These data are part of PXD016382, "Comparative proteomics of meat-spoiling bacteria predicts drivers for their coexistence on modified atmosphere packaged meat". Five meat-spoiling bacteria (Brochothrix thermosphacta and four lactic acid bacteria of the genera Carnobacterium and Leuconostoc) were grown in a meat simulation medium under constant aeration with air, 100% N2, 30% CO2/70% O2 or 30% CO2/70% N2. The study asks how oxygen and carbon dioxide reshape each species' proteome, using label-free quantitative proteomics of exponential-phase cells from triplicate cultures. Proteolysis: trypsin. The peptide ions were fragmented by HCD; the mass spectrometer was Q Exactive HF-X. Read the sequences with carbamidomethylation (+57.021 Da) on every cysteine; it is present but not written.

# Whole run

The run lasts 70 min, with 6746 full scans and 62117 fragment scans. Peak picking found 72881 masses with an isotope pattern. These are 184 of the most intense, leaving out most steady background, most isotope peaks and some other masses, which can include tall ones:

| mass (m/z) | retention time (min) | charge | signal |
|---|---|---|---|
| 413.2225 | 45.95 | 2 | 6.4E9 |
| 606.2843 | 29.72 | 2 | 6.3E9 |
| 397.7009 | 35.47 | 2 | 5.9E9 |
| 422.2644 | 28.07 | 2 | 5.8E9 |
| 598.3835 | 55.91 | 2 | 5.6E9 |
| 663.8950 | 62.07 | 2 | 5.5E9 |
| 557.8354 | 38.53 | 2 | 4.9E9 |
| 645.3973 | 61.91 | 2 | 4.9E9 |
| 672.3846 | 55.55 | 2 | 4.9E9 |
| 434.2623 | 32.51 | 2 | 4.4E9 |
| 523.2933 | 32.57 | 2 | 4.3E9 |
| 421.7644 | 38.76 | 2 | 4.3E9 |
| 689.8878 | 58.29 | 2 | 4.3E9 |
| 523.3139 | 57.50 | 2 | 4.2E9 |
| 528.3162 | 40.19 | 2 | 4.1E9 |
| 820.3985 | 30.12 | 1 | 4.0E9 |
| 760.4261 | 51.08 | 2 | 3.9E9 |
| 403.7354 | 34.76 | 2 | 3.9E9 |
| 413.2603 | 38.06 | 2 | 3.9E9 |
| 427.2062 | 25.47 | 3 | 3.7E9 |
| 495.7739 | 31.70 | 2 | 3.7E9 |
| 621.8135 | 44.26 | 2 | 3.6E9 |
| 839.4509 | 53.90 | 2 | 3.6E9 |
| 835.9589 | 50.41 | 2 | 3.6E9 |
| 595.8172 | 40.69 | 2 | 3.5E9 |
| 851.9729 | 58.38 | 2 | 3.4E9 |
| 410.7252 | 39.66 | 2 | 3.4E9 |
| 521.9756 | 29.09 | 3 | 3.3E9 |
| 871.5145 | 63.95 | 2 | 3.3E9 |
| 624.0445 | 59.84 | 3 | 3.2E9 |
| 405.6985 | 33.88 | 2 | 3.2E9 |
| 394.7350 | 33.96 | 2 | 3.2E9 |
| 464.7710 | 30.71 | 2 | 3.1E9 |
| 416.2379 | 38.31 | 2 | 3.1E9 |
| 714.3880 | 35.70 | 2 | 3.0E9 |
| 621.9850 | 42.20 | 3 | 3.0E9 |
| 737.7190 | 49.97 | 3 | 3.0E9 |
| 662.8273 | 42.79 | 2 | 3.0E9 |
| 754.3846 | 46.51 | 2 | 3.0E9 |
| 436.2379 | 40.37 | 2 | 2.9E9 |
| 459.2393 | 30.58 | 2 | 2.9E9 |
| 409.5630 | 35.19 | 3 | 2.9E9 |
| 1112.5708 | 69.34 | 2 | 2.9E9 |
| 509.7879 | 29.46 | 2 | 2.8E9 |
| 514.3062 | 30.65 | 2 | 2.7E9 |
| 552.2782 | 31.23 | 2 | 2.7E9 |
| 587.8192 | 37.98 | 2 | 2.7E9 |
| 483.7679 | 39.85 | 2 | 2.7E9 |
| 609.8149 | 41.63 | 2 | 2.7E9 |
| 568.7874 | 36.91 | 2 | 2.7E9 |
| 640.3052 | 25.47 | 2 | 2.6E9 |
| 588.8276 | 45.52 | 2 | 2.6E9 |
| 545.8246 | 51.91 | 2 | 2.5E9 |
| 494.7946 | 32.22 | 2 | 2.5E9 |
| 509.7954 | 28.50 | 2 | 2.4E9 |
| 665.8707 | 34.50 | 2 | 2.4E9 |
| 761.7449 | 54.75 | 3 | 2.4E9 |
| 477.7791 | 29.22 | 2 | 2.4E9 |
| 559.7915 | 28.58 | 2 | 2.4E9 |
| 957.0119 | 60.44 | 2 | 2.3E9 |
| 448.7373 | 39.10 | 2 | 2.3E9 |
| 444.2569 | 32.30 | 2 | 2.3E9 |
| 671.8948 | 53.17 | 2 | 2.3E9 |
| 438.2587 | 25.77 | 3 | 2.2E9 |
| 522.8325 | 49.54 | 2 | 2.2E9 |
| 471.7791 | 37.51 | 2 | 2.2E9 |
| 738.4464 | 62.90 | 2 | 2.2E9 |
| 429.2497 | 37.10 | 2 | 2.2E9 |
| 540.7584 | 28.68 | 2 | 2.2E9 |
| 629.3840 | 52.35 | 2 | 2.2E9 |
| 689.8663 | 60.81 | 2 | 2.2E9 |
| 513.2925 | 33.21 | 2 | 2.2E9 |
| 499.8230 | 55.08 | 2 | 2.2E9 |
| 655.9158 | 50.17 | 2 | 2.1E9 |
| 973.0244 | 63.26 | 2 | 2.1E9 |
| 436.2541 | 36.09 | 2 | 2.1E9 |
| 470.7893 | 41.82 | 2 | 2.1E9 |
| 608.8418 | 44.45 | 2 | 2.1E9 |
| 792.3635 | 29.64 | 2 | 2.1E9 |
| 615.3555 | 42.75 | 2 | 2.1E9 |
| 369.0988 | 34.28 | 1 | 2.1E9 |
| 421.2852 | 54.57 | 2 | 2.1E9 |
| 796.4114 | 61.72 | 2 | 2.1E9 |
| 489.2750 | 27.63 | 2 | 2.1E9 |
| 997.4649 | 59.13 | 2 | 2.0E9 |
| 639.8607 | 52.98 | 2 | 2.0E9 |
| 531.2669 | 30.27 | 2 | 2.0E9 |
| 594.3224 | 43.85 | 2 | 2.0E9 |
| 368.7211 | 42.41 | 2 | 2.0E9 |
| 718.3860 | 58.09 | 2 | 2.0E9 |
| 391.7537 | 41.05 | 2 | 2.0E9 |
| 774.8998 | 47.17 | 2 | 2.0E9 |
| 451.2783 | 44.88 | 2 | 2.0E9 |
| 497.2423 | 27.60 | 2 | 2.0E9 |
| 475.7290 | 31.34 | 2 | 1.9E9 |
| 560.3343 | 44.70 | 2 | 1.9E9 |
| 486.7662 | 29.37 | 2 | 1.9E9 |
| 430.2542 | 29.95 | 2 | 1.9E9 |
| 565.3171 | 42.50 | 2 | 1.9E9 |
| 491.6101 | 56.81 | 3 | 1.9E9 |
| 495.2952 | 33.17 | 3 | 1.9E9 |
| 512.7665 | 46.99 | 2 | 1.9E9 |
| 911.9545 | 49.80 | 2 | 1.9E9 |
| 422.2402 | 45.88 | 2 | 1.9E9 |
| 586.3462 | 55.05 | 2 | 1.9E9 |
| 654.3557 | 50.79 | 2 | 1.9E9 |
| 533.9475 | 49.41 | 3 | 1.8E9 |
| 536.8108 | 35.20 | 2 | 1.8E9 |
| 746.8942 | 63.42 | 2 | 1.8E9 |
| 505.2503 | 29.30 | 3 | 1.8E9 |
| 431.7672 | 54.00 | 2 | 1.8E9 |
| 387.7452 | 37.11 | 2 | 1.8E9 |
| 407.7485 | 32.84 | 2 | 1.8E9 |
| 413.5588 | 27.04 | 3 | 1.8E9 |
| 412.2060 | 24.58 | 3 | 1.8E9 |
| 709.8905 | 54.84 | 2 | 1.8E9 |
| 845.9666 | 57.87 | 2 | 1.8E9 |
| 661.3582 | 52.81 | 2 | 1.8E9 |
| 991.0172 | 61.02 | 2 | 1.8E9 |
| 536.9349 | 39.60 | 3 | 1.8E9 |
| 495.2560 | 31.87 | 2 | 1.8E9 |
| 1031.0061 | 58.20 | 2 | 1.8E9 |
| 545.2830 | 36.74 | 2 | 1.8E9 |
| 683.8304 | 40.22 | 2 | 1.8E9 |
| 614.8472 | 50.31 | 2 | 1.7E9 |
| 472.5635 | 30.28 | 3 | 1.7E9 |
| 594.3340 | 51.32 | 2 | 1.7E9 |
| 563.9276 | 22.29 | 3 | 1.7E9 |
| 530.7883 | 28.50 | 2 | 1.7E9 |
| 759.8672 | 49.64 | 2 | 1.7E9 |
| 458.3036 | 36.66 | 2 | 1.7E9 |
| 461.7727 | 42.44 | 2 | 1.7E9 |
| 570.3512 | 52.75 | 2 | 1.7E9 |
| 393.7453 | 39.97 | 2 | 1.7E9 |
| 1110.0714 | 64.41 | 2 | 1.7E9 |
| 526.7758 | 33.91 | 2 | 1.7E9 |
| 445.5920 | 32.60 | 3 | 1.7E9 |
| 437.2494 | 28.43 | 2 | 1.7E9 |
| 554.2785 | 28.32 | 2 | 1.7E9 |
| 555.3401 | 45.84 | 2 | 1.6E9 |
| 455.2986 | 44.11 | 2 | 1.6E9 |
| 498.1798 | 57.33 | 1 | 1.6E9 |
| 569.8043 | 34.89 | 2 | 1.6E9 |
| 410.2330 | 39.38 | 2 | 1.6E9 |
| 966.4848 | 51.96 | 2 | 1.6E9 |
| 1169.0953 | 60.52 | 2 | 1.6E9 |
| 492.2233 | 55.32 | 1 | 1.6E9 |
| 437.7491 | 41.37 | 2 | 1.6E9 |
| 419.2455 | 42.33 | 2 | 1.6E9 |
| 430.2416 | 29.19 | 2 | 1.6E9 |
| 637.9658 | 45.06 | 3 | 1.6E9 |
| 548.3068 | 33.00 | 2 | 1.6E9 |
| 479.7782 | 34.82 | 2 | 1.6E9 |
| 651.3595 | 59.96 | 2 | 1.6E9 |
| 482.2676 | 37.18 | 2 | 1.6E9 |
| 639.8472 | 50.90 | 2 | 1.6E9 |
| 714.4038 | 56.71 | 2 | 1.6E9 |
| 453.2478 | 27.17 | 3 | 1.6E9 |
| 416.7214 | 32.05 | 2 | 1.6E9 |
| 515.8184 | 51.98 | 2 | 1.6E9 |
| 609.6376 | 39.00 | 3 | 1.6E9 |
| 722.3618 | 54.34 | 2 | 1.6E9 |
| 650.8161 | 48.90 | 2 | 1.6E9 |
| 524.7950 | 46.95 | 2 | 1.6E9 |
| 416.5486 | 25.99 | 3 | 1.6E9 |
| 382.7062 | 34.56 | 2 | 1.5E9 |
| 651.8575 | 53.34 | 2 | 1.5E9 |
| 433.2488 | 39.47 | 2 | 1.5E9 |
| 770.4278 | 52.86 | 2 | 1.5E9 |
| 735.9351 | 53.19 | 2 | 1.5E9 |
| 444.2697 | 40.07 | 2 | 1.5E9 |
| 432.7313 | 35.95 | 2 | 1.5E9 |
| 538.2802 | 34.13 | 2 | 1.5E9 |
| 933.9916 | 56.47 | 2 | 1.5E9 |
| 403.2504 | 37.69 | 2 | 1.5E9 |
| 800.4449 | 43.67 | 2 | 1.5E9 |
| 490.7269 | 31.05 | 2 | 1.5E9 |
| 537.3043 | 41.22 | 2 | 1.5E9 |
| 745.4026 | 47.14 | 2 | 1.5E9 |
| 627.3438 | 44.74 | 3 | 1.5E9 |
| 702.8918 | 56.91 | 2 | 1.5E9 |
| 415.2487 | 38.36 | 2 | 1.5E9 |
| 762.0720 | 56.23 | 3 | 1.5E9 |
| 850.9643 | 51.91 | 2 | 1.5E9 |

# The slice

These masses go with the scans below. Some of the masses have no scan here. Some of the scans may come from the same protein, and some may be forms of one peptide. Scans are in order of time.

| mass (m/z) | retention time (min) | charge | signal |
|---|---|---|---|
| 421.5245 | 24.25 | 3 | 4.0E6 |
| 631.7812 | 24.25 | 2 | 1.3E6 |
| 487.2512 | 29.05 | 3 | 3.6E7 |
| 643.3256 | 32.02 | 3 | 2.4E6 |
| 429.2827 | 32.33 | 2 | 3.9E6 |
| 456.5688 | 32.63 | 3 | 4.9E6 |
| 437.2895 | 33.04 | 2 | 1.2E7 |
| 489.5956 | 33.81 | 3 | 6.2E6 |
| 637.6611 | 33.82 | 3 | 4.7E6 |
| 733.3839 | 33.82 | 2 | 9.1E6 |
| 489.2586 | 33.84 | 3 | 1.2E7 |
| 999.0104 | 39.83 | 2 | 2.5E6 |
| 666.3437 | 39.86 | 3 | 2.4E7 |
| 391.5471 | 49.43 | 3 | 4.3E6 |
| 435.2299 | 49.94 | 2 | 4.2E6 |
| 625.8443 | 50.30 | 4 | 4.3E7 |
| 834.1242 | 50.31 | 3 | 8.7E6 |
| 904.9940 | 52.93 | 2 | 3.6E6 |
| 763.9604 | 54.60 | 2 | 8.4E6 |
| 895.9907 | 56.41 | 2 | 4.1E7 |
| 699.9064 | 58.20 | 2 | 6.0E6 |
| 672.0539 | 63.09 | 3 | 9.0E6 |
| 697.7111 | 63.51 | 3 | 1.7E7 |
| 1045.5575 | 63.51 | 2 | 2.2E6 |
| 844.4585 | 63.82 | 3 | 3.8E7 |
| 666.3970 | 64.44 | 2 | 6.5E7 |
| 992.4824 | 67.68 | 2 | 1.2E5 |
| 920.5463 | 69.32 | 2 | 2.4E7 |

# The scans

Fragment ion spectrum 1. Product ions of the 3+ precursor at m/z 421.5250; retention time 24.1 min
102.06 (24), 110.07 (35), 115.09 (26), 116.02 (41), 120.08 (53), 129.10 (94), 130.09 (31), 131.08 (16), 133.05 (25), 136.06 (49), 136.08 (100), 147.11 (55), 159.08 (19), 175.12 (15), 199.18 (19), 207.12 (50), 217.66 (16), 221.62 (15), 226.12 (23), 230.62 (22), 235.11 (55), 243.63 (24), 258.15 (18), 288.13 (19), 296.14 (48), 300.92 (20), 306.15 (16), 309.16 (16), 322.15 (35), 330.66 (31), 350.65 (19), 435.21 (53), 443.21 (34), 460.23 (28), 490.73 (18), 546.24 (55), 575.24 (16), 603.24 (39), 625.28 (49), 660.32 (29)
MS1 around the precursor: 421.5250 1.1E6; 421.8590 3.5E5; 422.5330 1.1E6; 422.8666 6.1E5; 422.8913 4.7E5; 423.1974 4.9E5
Marked peaks: 147.11 (y1 +K), 435.21 (y3 +CQ), 660.32 (y5 +PQ), 330.66 (y5++), 159.08 (b2 +GT), 296.14 (b3 +H), 443.21 (b4 +F), 603.24 (b5 +C), 350.65 (b6++ +P), 129.10 (y1-H2O), 130.09 (y1-NH3), 258.15 (y2-NH3), 546.24 (y4-NH3), 322.15 (y5-NH3++), 131.08 (a2), 575.24 (a5), 226.12 (int PQ), 110.07 (Imm-H), 120.08 (Imm-F), 133.05 (Imm-C(cam))
Possible sequences:
  GTHFCPQCQK (confident)
Source protein: Formamidopyrimidine-DNA glycosylase (mutM, A0A7Z8CY35)

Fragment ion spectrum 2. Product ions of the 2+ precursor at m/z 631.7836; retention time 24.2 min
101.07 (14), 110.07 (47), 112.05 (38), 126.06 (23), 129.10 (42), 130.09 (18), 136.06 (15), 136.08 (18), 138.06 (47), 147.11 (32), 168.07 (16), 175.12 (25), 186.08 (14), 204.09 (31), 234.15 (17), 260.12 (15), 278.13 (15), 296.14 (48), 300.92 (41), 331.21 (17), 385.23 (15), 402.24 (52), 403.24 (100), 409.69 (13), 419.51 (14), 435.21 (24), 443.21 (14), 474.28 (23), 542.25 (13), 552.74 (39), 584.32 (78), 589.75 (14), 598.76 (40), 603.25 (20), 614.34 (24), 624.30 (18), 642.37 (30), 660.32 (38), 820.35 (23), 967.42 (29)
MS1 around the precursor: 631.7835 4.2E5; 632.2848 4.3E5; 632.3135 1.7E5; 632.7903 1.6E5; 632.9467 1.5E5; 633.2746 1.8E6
Same neutral mass as scan 1, at another charge and at about the same time. Shared peaks include that scan's b3, b4, b5, y1, y3 and y5.
Marked peaks: 147.11 (y1 +K), 435.21 (y3 +CQ), 660.32 (y5 +PQ), 820.35 (y6 +C), 967.42 (y7 +F), 552.74 (y8++ +H), 296.14 (b3 +GTH), 443.21 (b4 +F), 603.25 (b5 +C), 129.10 (y1-H2O), 130.09 (y1-NH3), 278.13 (b3-H2O), 101.07 (Imm-Q), 110.07 (Imm-H)
Possible sequences:
  GTHFCPQCQK (confident)
Source protein: Formamidopyrimidine-DNA glycosylase (mutM, A0A7Z8CY35)

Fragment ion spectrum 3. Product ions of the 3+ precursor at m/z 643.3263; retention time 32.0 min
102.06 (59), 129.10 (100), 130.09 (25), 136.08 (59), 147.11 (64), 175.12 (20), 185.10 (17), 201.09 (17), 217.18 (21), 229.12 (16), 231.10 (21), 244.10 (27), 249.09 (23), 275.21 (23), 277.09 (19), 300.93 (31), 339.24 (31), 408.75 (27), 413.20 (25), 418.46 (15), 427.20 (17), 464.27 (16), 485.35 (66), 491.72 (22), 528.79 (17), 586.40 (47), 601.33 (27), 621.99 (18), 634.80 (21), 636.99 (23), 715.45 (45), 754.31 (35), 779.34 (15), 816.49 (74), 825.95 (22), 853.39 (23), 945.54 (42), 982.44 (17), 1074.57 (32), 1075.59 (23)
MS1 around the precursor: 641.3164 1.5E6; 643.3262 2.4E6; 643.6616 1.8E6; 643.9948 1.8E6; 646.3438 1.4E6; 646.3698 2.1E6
Marked peaks: 147.11 (y1 +K), 275.21 (y2 +K), 485.35 (y4 +PL), 586.40 (y5 +T), 715.45 (y6 +E), 816.49 (y7 +T), 408.75 (y7++), 945.54 (y8 +E), 1074.57 (y9 +E), 825.95 (y14++), 277.09 (b2 +M(ox)E), 754.31 (b6), 853.39 (b7 +V), 427.20 (b7++), 982.44 (b8 +E), 491.72 (b8++), 129.10 (y1-H2O), 130.09 (y1-NH3), 464.27 (y8-H2O++), 528.79 (y9-H2O++), 249.09 (a2), 636.99 (prec-H2O+++), 229.12 (int EV), 231.10 (int ET), 339.24 (int PLK), 102.06 (Imm-E), 136.08 (Imm-Y)
Possible sequences:
  M(ox)EGKYEVEETETPLKK selected as M+1 (confident)
Source protein: Formamidopyrimidine-DNA glycosylase (mutM, A0A7Z8CY35)

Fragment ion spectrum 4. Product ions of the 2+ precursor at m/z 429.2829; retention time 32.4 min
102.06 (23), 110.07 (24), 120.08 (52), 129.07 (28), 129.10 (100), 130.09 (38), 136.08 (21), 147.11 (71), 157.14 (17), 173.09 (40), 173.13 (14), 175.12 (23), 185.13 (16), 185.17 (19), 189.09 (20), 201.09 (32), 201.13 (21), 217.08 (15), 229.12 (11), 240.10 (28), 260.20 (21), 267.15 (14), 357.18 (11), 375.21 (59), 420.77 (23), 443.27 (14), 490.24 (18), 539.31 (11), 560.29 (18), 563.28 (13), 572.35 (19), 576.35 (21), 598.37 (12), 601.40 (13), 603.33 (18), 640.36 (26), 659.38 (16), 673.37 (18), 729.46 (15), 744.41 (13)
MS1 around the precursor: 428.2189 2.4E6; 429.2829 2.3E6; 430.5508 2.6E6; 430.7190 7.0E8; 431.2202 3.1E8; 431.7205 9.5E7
Marked peaks: 147.11 (y1 +K), 260.20 (y2 +L), 601.40 (y5 +DLI), 729.46 (y6 +Q), 598.37 (b5), 129.10 (y1-H2O), 130.09 (y1-NH3), 420.77 (prec-NH3++)
Possible sequences:
  KQDLILK (possible)
  KLLQDIK (unlikely)
Source protein: S9 family serine peptidase (CKN69_03205, A0A2R7ZQP2), if the peptide is right

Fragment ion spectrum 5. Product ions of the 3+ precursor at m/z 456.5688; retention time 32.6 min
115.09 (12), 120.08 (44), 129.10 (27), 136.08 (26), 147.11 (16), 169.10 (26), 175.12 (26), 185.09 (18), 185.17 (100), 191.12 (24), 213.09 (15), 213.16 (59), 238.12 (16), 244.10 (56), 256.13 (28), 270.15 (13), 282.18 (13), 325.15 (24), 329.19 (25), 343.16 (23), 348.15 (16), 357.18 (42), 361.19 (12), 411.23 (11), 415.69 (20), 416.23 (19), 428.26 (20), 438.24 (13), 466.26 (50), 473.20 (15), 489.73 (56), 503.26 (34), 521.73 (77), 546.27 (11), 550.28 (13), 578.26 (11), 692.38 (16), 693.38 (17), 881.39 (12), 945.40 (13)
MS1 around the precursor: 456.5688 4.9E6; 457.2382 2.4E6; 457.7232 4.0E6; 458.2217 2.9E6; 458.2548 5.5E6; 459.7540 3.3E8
Marked peaks: 175.12 (y1 +R), 361.19 (y3 +GE), 415.69 (y7++), 945.40 (y8 +D), 473.20 (y8++), 521.73 (y9++ +P), 348.15 (y9+++), 213.16 (b2 +VI), 881.39 (y8-CH4SO), 489.73 (y9-CH4SO++), 185.17 (a2)
Possible sequences:
  VILPDAM(ox)NHGER (confident)
Source protein: S9 family serine peptidase (CKN69_03205, A0A2R7ZQP2)

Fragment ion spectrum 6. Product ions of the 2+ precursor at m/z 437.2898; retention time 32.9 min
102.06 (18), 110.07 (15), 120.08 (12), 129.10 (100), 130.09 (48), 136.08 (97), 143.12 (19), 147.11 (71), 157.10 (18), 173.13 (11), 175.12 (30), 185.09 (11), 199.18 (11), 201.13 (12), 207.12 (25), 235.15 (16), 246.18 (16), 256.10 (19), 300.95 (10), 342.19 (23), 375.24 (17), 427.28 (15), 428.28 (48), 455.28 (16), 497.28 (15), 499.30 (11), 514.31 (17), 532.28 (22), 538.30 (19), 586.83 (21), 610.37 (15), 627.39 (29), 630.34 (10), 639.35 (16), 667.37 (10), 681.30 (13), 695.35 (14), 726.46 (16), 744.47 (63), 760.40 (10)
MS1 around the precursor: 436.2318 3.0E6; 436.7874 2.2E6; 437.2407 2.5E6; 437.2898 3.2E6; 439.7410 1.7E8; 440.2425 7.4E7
Marked peaks: 147.11 (y1 +K), 246.18 (y2 +V), 744.47 (y7), 514.31 (b5), 627.39 (b6 +L), 726.46 (b7 +V), 129.10 (y1-H2O), 130.09 (y1-NH3), 497.28 (b5-NH3), 610.37 (b6-NH3), 428.28 (prec-NH3++)
Possible sequences:
  KGLTNLVK selected as M+1 (probable)
Source protein: Formamidopyrimidine-DNA glycosylase (mutM, A0A7Z8CY35)

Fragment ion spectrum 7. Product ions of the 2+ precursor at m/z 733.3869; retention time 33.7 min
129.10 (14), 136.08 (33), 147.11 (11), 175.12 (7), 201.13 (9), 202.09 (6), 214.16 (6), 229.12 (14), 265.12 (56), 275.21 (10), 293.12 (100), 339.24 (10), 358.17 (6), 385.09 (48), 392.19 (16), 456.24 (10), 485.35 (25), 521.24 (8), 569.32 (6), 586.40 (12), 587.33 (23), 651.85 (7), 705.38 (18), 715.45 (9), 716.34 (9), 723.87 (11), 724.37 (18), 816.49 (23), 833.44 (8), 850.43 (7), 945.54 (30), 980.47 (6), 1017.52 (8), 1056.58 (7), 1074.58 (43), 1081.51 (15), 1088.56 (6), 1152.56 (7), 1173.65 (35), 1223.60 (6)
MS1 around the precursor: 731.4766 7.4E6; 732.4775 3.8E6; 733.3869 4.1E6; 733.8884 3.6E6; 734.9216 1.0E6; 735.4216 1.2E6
Marked peaks: 147.11 (y1 +K), 275.21 (y2 +K), 485.35 (y4 +PL), 586.40 (y5 +T), 715.45 (y6 +E), 816.49 (y7 +T), 945.54 (y8 +E), 1074.58 (y9 +E), 1173.65 (y10 +V), 587.33 (y10++), 651.85 (y11++ +E), 293.12 (b2 +YE), 392.19 (b3 +V), 521.24 (b4 +E), 129.10 (y1-H2O), 1056.58 (y9-H2O), 265.12 (a2), 201.13 (int EV-CO), 229.12 (int EV), 339.24 (int PLK), 358.17 (int EVE), 136.08 (Imm-Y)
Possible sequences:
  YEVEETETPLKK (confident)
Source protein: Formamidopyrimidine-DNA glycosylase (mutM, A0A7Z8CY35)

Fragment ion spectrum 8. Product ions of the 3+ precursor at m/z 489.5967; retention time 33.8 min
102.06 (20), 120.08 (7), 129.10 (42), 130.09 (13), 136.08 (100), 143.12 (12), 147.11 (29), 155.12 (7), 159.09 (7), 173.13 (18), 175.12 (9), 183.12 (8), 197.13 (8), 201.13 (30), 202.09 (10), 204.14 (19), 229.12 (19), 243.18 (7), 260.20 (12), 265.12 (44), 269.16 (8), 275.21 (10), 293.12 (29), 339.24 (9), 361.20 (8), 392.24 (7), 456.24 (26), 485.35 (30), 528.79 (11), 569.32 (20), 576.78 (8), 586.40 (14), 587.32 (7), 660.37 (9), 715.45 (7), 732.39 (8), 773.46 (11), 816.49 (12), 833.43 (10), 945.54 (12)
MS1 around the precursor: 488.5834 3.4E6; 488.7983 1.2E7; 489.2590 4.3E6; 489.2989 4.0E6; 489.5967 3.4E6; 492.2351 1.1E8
Marked peaks: 147.11 (y1 +K), 275.21 (y2 +K), 485.35 (y4 +PL), 243.18 (y4++), 586.40 (y5 +T), 715.45 (y6 +E), 816.49 (y7 +T), 945.54 (y8 +E), 293.12 (b2 +YE), 129.10 (y1-H2O), 130.09 (y1-NH3), 528.79 (y9-H2O++), 265.12 (a2), 201.13 (int EV-CO), 229.12 (int EV), 339.24 (int PLK), 102.06 (Imm-E), 136.08 (Imm-Y)
Possible sequences:
  YEVEETETPLKK selected as M+1 (confident)
Source protein: Formamidopyrimidine-DNA glycosylase (mutM, A0A7Z8CY35)

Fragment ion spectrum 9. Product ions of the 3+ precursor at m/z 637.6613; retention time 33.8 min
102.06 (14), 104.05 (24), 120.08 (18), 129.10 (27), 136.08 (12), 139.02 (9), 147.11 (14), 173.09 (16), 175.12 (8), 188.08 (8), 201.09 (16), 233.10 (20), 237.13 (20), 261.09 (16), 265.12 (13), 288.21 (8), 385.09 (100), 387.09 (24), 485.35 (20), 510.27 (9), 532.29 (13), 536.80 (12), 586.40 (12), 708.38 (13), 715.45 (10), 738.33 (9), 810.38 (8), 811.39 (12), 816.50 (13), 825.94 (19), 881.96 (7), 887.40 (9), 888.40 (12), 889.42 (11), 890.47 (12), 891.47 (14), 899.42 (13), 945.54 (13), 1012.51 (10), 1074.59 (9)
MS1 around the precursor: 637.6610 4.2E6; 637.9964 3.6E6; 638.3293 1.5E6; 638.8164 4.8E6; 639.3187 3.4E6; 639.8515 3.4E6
Relative to scan 7, the neutral mass is about 445.20 Da heavier. The peaks in common include scan 7's y1, y4, y5, y6, y7, y8 and y9. Moved by the same mass: that scan's b2 to 738.33 (b6 here).
Marked peaks: 147.11 (y1 +K), 485.35 (y4 +PLK), 586.40 (y5 +T), 715.45 (y6 +E), 816.50 (y7 +T), 945.54 (y8 +E), 1074.59 (y9 +E), 825.94 (y14++), 890.47 (y15++ +E), 261.09 (b2 +ME), 738.33 (b6), 129.10 (y1-H2O), 233.10 (a2), 102.06 (Imm-E), 104.05 (Imm-M), 136.08 (Imm-Y)
Possible sequences:
  MEGKYEVEETETPLKK (confident)
Source protein: Formamidopyrimidine-DNA glycosylase (mutM, A0A7Z8CY35)

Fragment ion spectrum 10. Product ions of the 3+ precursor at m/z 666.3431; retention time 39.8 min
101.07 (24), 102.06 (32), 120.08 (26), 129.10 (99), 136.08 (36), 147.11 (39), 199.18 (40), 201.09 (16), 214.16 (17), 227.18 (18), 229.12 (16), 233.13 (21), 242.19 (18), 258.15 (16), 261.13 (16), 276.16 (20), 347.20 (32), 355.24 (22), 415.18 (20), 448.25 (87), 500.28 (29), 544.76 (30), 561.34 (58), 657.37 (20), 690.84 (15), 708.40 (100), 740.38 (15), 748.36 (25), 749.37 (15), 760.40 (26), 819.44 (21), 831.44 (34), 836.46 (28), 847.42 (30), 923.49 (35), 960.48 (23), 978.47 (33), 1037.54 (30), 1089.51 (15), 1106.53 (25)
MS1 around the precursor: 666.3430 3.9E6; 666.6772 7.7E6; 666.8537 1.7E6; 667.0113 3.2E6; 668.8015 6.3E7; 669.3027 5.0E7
Marked peaks: 147.11 (y1 +K), 276.16 (y2 +E), 347.20 (y3 +A), 448.25 (y4 +T), 561.34 (y5 +I), 708.40 (y6 +F), 836.46 (y7 +Q), 923.49 (y8 +S), 1037.54 (y9 +N), 749.37 (y13++), 242.19 (b2 +IK), 500.28 (b4 +EE), 760.40 (b6 +PY), 831.44 (b7 +A), 960.48 (b8 +E), 129.10 (y1-H2O), 258.15 (y2-H2O), 819.44 (y7-NH3), 740.38 (y13-H2O++), 201.09 (int AE), 233.13 (int PY-CO), 261.13 (int PY), 101.07 (Imm-Q), 102.06 (Imm-E), 120.08 (Imm-F), 136.08 (Imm-Y)
Possible sequences:
  IKEEPYAENSQFITAEK (confident)
Source protein: S9 family serine peptidase (CKN69_03205, A0A2R7ZQP2)

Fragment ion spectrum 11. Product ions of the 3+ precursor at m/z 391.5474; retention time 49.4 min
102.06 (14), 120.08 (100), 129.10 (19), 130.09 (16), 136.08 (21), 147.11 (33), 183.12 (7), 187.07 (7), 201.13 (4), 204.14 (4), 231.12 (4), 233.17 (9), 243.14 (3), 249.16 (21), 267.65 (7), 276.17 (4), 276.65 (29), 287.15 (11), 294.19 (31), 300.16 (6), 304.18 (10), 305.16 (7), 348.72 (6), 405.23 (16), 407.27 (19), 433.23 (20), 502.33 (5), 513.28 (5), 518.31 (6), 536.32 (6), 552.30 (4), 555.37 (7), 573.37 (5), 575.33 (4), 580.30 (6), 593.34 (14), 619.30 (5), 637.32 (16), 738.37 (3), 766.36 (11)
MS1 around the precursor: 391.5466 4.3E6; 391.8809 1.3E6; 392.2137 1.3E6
Marked peaks: 147.11 (y1 +K), 294.19 (y2 +F), 407.27 (y3 +L), 204.14 (y3++), 536.32 (y4 +E), 593.34 (y5 +G), 513.28 (y8++ +REF), 304.18 (b2 +FR), 433.23 (b3 +E), 580.30 (b4 +F), 637.32 (b5 +G), 766.36 (b6 +E), 129.10 (y1-H2O), 130.09 (y1-NH3), 276.17 (y2-H2O), 575.33 (y5-H2O), 287.15 (b2-NH3), 405.23 (a3), 552.30 (a4), 738.37 (a6), 187.07 (int GE), 243.14 (int EL), 300.16 (int GEL), 102.06 (Imm-E), 120.08 (Imm-F)
Possible sequences:
  FREFGELFK (confident)
Source protein: UPF0637 protein CKN69_11950 (CKN69_11950, A0A2R8A169)

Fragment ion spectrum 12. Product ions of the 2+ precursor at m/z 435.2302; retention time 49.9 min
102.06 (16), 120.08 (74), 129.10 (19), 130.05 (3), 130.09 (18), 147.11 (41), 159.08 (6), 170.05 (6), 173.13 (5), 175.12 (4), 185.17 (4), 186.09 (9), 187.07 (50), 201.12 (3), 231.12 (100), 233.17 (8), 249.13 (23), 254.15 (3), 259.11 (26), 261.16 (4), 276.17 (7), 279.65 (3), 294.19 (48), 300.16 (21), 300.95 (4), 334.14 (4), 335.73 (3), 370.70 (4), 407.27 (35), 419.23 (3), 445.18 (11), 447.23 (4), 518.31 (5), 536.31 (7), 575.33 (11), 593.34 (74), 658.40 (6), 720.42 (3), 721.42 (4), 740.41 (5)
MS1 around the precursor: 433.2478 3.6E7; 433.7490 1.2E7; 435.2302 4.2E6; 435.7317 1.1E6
Compared with scan 11, this peptide measures about 303.17 Da lighter. The peaks in common include scan 11's y1, y2, y3, y4 and y5. Shifted by that mass: that scan's b5 to 334.14 (b3 here).
Marked peaks: 147.11 (y1 +K), 294.19 (y2 +F), 407.27 (y3 +L), 536.31 (y4 +E), 593.34 (y5 +G), 740.41 (y6 +F), 370.70 (y6++), 334.14 (b3 +EFG), 129.10 (y1-H2O), 130.09 (y1-NH3), 276.17 (y2-H2O), 518.31 (y4-H2O), 575.33 (y5-H2O), 259.11 (b2-H2O), 445.18 (b4-H2O), 102.06 (a1), 249.13 (a2), 159.08 (int GE-CO), 187.07 (int GE), 233.17 (int LF-CO), 261.16 (int LF), 300.16 (int GEL), 447.23 (int FGEL), 120.08 (Imm-F)
Possible sequences:
  EFGELFK (confident)
Source protein: UPF0637 protein CKN69_11950 (CKN69_11950, A0A2R8A169)

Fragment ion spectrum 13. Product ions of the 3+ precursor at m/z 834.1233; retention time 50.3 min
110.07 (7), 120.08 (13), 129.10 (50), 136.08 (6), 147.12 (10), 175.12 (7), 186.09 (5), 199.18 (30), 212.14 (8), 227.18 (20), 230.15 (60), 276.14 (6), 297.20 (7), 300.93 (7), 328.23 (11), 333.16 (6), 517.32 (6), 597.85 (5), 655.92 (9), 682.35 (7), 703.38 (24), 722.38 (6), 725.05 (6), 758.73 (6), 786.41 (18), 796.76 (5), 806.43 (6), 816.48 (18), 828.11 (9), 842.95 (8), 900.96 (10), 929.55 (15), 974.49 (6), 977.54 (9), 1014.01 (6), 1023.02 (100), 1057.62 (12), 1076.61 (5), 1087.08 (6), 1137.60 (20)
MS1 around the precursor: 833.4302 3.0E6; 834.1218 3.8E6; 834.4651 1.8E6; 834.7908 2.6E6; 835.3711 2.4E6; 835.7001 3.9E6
Marked peaks: 175.12 (y1 +R), 517.32 (y4 +TIQ), 703.38 (y6 +GE), 929.55 (y8 +LI), 1057.62 (y9 +Q), 597.85 (y10++ +H), 900.96 (y16++), 974.49 (y17++ +F), 1023.02 (y18++ +P), 1087.08 (y19++ +K), 725.05 (y19+++), 1137.60 (y20++ +T), 758.73 (y20+++), 227.18 (b2 +II), 328.23 (b3 +T), 722.38 (b13++), 786.41 (b14++ +Q), 842.95 (b15++ +L), 1014.01 (y18-H2O++), 199.18 (a2), 212.14 (int TK-H2O), 230.15 (int TK), 110.07 (Imm-H), 120.08 (Imm-F)
Possible sequences:
  IITKPFSGEEFGHQLIGETIQR (confident)
Source protein: Formamidopyrimidine-DNA glycosylase (mutM, A0A7Z8CY35)

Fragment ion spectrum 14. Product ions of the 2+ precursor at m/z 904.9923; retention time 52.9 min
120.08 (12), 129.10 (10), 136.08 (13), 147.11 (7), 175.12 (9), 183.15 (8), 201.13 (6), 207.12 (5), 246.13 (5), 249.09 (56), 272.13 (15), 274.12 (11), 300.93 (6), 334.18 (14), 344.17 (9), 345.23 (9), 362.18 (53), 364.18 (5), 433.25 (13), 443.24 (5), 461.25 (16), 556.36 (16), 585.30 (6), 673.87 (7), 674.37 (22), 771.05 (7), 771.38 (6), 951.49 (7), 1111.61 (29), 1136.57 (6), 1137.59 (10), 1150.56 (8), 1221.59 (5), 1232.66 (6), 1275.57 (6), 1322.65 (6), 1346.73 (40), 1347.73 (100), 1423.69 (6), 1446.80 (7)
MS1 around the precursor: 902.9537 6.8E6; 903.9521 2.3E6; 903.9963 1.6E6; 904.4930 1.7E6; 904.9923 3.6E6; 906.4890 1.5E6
Marked peaks: 175.12 (y1 +R), 345.23 (y3 +GI), 1136.57 (y10), 1346.73 (y12 +PL), 673.87 (y12++), 249.09 (b2 +M(ox)T), 362.18 (b3 +L), 461.25 (b4 +V), 1232.66 (y11-NH3), 344.17 (b3-H2O), 443.24 (b4-H2O), 334.18 (a3), 433.25 (a4), 201.13 (int VT), 136.08 (Imm-Y), 674.37 (y12++ iso1), 1347.73 (y12 iso1)
Possible sequences:
  M(ox)TLVPLGEQYNVTGIR selected as M+2 (likely)
Source protein: Formamidopyrimidine-DNA glycosylase (mutM, A0A7Z8CY35), if the peptide is right

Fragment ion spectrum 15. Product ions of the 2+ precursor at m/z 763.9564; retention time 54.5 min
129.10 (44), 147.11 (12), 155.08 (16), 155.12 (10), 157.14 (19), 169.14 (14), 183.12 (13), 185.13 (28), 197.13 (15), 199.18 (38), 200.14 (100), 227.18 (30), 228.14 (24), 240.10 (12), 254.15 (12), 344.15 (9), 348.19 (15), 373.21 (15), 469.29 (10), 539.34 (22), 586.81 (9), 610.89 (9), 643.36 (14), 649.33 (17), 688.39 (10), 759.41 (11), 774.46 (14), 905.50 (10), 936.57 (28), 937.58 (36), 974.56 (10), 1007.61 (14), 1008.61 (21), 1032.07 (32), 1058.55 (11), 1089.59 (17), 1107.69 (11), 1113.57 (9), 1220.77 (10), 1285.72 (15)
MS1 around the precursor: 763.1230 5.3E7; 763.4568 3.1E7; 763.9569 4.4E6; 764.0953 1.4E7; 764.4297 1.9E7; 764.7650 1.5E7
Marked peaks: 147.11 (y1 +K), 649.33 (y5), 1089.59 (y9), 1285.72 (y11 +PV), 643.36 (y11++), 129.10 (y1-H2O)
Possible sequences:
  KIPVLEVVPEEFK (probable)
Source protein: S9 family serine peptidase (CKN69_03205, A0A2R7ZQP2)

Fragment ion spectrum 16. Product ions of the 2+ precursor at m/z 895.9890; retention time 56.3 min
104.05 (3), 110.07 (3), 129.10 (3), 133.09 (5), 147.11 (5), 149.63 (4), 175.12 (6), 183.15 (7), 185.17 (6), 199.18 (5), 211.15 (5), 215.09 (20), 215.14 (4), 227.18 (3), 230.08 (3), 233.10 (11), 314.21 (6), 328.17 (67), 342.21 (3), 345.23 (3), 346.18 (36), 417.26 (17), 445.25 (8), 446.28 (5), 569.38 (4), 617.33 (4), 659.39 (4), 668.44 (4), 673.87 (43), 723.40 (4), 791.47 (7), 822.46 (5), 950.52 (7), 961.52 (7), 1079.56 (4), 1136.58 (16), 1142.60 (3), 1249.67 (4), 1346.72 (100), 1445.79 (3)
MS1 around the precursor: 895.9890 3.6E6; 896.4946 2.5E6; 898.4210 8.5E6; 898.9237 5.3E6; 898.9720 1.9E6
Marked peaks: 175.12 (y1 +R), 345.23 (y3 +GI), 446.28 (y4 +T), 659.39 (y6 +NV), 822.46 (y7 +Y), 950.52 (y8 +Q), 1079.56 (y9 +E), 1136.58 (y10 +G), 1249.67 (y11 +L), 1346.72 (y12 +P), 673.87 (y12++), 1445.79 (y13 +V), 723.40 (y13++), 233.10 (b2 +MT), 346.18 (b3 +L), 445.25 (b4 +V), 215.09 (b2-H2O), 328.17 (b3-H2O), 417.26 (a4), 183.15 (int PL-CO), 211.15 (int PL), 215.14 (int TL), 314.21 (int TLV), 104.05 (Imm-M)
Possible sequences:
  MTLVPLGEQYNVTGIR (confident)
Source protein: Formamidopyrimidine-DNA glycosylase (mutM, A0A7Z8CY35)

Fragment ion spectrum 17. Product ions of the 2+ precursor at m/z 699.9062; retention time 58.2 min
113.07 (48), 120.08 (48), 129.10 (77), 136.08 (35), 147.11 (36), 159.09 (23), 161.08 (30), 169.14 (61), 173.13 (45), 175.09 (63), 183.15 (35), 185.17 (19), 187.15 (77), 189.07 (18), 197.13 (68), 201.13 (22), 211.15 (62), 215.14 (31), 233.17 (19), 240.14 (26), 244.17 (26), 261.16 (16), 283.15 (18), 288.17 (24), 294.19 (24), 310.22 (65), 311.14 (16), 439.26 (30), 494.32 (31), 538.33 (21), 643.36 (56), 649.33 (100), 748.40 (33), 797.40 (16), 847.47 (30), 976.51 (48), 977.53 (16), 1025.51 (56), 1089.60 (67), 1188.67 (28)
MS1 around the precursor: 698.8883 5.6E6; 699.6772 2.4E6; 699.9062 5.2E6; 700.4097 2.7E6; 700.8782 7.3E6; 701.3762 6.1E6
Relative to scan 15, the neutral mass is about 128.10 Da lighter. Shared peaks include scan 15's y1, y5, y9 and y11++.
Marked peaks: 147.11 (y1 +K), 294.19 (y2 +F), 649.33 (y5 +PEE), 748.40 (y6 +V), 847.47 (y7 +V), 976.51 (y8 +E), 1089.60 (y9 +L), 1188.67 (y10 +V), 643.36 (y11++ +P), 211.15 (b2 +IP), 310.22 (b3 +V), 129.10 (y1-H2O), 183.15 (a2), 169.14 (int PV-CO), 197.13 (int PV), 439.26 (int PVLE), 538.33 (int PVLEV), 120.08 (Imm-F)
Possible sequences:
  IPVLEVVPEEFK (confident)
Source protein: S9 family serine peptidase (CKN69_03205, A0A2R7ZQP2)

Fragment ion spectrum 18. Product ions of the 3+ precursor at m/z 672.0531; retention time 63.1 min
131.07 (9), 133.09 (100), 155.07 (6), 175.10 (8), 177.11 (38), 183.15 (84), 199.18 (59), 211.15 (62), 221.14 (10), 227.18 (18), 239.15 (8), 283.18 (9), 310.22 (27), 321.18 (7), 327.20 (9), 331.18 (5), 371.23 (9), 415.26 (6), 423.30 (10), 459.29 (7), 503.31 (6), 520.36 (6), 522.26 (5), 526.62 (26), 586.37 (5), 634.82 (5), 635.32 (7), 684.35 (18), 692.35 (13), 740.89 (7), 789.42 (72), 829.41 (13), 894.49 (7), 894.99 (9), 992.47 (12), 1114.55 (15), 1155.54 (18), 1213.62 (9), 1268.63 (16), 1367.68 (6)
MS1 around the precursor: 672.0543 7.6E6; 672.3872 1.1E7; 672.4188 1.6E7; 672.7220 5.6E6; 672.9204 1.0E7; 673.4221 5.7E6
Marked peaks: 321.18 (y3 +SSK), 692.35 (y6 +GWQ), 829.41 (y7 +H), 992.47 (y8 +Y), 1155.54 (y9 +Y), 1268.63 (y10 +I), 634.82 (y10++), 684.35 (y11++ +V), 740.89 (y12++ +L), 789.42 (y13++ +P), 894.49 (y15++ +PL), 227.18 (b2 +LL), 199.18 (a2), 310.22 (int PLV), 423.30 (int LPLV), 520.36 (int PLPLV), 586.37 (int PLVIY), 635.32 (y10++ iso1), 894.99 (y15++ iso1)
Possible sequences:
  LLPLPLVIYYHGWQSSK (confident)
Source protein: S9 family serine peptidase (CKN69_03205, A0A2R7ZQP2)

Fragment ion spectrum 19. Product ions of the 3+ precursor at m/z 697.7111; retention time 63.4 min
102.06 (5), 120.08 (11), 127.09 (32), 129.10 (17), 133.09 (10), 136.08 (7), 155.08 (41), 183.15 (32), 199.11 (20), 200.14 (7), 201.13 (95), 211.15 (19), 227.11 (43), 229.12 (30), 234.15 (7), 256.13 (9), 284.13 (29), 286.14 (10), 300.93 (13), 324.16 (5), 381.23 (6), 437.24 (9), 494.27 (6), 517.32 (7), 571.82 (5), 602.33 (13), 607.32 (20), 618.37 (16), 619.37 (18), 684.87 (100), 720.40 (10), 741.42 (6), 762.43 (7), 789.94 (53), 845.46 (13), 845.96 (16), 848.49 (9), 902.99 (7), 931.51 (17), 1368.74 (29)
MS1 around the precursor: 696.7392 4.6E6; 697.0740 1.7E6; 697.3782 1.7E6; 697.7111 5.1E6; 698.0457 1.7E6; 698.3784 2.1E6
Marked peaks: 234.15 (y2 +SK), 607.32 (y5 +PEF), 720.40 (y6 +L), 848.49 (y7 +K), 571.82 (y9++ +FF), 1368.74 (y11 +PE), 684.87 (y11++), 741.42 (y12++ +I), 789.94 (y13++ +P), 902.99 (y15++ +PE), 602.33 (y15+++), 931.51 (y16++ +G), 229.12 (b2 +DL), 286.14 (b3 +G), 129.10 (y1-H2O), 845.46 (y14-H2O++), 845.96 (y14-NH3++), 201.13 (a2), 127.09 (int GP-CO), 155.08 (int GP), 183.15 (int PI-CO), 199.11 (int PE-CO), 211.15 (int PI), 227.11 (int PE), 284.13 (int GPE), 324.16 (int PEP), 437.24 (int PEPI), 762.43 (int PEFFKL), 102.06 (Imm-E), 120.08 (Imm-F)
Possible sequences:
  DLGPEPIPEFFKLPEFSK selected as M+1 (confident)
Source protein: Formamidopyrimidine-DNA glycosylase (mutM, A0A7Z8CY35)

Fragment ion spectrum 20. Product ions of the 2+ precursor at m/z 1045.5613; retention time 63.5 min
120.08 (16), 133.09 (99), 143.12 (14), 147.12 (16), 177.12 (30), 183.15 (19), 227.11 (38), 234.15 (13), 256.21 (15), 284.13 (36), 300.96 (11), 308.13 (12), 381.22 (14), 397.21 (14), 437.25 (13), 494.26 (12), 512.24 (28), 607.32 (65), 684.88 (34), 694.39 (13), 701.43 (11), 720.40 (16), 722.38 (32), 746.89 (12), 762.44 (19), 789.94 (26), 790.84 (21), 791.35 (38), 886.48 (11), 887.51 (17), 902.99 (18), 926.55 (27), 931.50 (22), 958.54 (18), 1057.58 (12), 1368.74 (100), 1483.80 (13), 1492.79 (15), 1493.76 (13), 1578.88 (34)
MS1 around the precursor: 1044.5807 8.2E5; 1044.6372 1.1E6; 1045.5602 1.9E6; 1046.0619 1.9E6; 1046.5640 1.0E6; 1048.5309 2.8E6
Marked peaks: 147.12 (y1 +K), 234.15 (y2 +S), 381.22 (y3 +F), 607.32 (y5 +PE), 720.40 (y6 +L), 1368.74 (y11), 684.88 (y11++), 1578.88 (y13 +PI), 789.94 (y13++), 902.99 (y15++ +PE), 931.50 (y16++ +G), 512.24 (b5), 722.38 (b7 +PI), 1483.80 (b13), 694.39 (a7), 227.11 (int PE), 284.13 (int GPE), 397.21 (int LGPE), 437.25 (int PEPI), 120.08 (Imm-F)
Possible sequences:
  DLGPEPIPEFFKLPEFSK (probable)
Source protein: Formamidopyrimidine-DNA glycosylase (mutM, A0A7Z8CY35)

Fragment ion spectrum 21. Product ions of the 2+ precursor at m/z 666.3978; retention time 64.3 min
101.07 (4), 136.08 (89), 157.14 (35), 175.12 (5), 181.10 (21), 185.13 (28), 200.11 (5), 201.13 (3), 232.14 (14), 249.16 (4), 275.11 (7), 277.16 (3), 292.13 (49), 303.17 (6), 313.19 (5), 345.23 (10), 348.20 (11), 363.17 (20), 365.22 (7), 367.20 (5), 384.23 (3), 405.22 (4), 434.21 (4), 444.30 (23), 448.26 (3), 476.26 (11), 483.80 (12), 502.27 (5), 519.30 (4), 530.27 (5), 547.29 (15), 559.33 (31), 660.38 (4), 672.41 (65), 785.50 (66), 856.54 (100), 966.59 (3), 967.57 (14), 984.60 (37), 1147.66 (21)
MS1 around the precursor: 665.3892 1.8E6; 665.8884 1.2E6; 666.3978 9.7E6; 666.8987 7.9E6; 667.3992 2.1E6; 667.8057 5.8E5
Marked peaks: 175.12 (y1 +R), 232.14 (y2 +G), 345.23 (y3 +L), 444.30 (y4 +V), 559.33 (y5 +D), 672.41 (y6 +I), 785.50 (y7 +I), 856.54 (y8 +A), 984.60 (y9 +Q), 1147.66 (y10 +Y), 185.13 (b2 +AL), 348.20 (b3 +Y), 476.26 (b4 +Q), 547.29 (b5 +A), 660.38 (b6 +I), 966.59 (y9-H2O), 967.57 (y9-NH3), 483.80 (y9-H2O++), 530.27 (b5-NH3), 157.14 (a2), 448.26 (a4), 519.30 (a5), 200.11 (int QA), 249.16 (int LY-CO), 277.16 (int LY), 292.13 (int YQ), 313.19 (int QAI), 363.17 (int YQA), 405.22 (int LYQ), 101.07 (Imm-Q), 136.08 (Imm-Y)
Possible sequences:
  ALYQAIIDVLGR (confident)
Source protein: Formamidopyrimidine-DNA glycosylase (mutM, A0A7Z8CY35)

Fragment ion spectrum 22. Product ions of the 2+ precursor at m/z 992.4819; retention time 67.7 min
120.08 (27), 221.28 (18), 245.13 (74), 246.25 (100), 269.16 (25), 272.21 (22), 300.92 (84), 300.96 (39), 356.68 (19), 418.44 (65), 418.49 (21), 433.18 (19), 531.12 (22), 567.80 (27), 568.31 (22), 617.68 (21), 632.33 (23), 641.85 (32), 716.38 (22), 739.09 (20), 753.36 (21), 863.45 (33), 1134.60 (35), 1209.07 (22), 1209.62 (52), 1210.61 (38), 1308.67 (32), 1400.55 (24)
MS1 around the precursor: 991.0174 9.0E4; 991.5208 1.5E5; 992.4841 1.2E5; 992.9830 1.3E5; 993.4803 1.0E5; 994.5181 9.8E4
Marked peaks: 269.16 (y2 +HL), 716.38 (y6), 863.45 (y7 +F), 1209.62 (y10 +AQF), 1308.67 (y11 +V), 433.18 (b4), 120.08 (Imm-F)
Possible sequences:
  GEVM(ox)DQVAQFFATQFHL (probable)
Source protein: S9 family serine peptidase (CKN69_03205, A0A2R7ZQP2)

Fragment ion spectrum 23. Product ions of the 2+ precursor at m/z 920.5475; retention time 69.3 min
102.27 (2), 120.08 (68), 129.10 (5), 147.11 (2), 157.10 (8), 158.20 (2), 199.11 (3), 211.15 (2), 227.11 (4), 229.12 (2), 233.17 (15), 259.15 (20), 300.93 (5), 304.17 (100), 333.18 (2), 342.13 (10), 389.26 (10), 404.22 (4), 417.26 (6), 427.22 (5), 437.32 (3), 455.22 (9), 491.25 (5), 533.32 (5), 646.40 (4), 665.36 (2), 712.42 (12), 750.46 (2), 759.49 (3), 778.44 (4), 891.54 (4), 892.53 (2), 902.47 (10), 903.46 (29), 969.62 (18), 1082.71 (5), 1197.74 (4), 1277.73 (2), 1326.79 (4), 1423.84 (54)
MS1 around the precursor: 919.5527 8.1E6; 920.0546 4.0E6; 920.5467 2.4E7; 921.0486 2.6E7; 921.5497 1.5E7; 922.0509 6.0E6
Marked peaks: 147.11 (y1 +K), 533.32 (y4 +SWI), 646.40 (y5 +L), 759.49 (y6 +L), 969.62 (y8 +PL), 1082.71 (y9 +L), 1197.74 (y10 +D), 1326.79 (y11 +E), 1423.84 (y12 +P), 712.42 (y12++), 157.10 (b2 +GV), 304.17 (b3 +F), 417.26 (b4 +I), 129.10 (a2), 389.26 (a4), 199.11 (int PE-CO), 211.15 (int IP), 227.11 (int PE), 229.12 (int DL), 342.13 (int PED), 437.32 (int LPLL), 455.22 (int IPED), 665.36 (int PEDLPL), 120.08 (Imm-F)
Possible sequences:
  GVFIPEDLPLLLSWIK (confident)
Source protein: S9 family serine peptidase (CKN69_03205, A0A2R7ZQP2)

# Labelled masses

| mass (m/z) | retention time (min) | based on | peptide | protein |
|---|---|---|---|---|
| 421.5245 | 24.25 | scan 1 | GTHFCPQCQK | mutM |
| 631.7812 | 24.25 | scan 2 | GTHFCPQCQK | mutM |
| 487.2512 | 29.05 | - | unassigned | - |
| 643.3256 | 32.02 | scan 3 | M(ox)EGKYEVEETETPLKK selected as M+1 | mutM |
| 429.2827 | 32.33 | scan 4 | KQDLILK (only a guess) | S9 family serine peptidase (A0A2R7ZQP2), if the peptide is right |
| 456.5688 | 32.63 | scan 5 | VILPDAM(ox)NHGER | S9 family serine peptidase (A0A2R7ZQP2) |
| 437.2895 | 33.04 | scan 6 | KGLTNLVK selected as M+1 | mutM |
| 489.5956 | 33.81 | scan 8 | YEVEETETPLKK selected as M+1 | mutM |
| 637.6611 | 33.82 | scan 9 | MEGKYEVEETETPLKK | mutM |
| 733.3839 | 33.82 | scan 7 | YEVEETETPLKK | mutM |
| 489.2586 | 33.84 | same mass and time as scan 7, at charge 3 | YEVEETETPLKK | mutM |
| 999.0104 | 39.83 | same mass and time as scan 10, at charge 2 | IKEEPYAENSQFITAEK | S9 family serine peptidase (A0A2R7ZQP2) |
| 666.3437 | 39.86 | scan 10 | IKEEPYAENSQFITAEK | S9 family serine peptidase (A0A2R7ZQP2) |
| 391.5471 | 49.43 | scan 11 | FREFGELFK | UPF0637 protein CKN69_11950 (A0A2R8A169) |
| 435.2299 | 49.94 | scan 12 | EFGELFK | UPF0637 protein CKN69_11950 (A0A2R8A169) |
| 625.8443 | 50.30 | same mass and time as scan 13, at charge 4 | IITKPFSGEEFGHQLIGETIQR | mutM |
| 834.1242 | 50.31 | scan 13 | IITKPFSGEEFGHQLIGETIQR | mutM |
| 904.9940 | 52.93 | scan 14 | M(ox)TLVPLGEQYNVTGIR selected as M+2 (uncertain) | mutM, if the peptide is right |
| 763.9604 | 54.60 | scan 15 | KIPVLEVVPEEFK | S9 family serine peptidase (A0A2R7ZQP2) |
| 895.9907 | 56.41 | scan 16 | MTLVPLGEQYNVTGIR | mutM |
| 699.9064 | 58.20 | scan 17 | IPVLEVVPEEFK | S9 family serine peptidase (A0A2R7ZQP2) |
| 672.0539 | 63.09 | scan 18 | LLPLPLVIYYHGWQSSK | S9 family serine peptidase (A0A2R7ZQP2) |
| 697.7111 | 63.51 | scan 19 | DLGPEPIPEFFKLPEFSK selected as M+1 | mutM |
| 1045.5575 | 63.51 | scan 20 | DLGPEPIPEFFKLPEFSK | mutM |
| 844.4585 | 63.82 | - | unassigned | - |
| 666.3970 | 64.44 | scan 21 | ALYQAIIDVLGR | mutM |
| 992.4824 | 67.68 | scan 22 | GEVM(ox)DQVAQFFATQFHL | S9 family serine peptidase (A0A2R7ZQP2) |
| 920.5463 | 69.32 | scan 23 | GVFIPEDLPLLLSWIK | S9 family serine peptidase (A0A2R7ZQP2) |

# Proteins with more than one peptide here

- Scans 1, 2, 3, 6, 7, 8, 9, 13, 16, 19, 20 and 21: 8 peptides of Formamidopyrimidine-DNA glycosylase (mutM, A0A7Z8CY35). These scans cover residues 12-19, 33-54, 77-92, 117-150, 202-213 and 265-274 of its 286 residues. Scan 14 may belong here too.
- Scans 5, 10, 15, 17, 18, 22 and 23: 7 peptides of S9 family serine peptidase (CKN69_03205, A0A2R7ZQP2). These scans cover residues 12-41, 58-69, 160-175, 214-230 and 237-253 of its 253 residues. Scan 4 may belong here too.
- Scans 11 and 12: 2 peptides of UPF0637 protein CKN69_11950 (CKN69_11950, A0A2R8A169). These scans cover residues 34-42 of its 211 residues.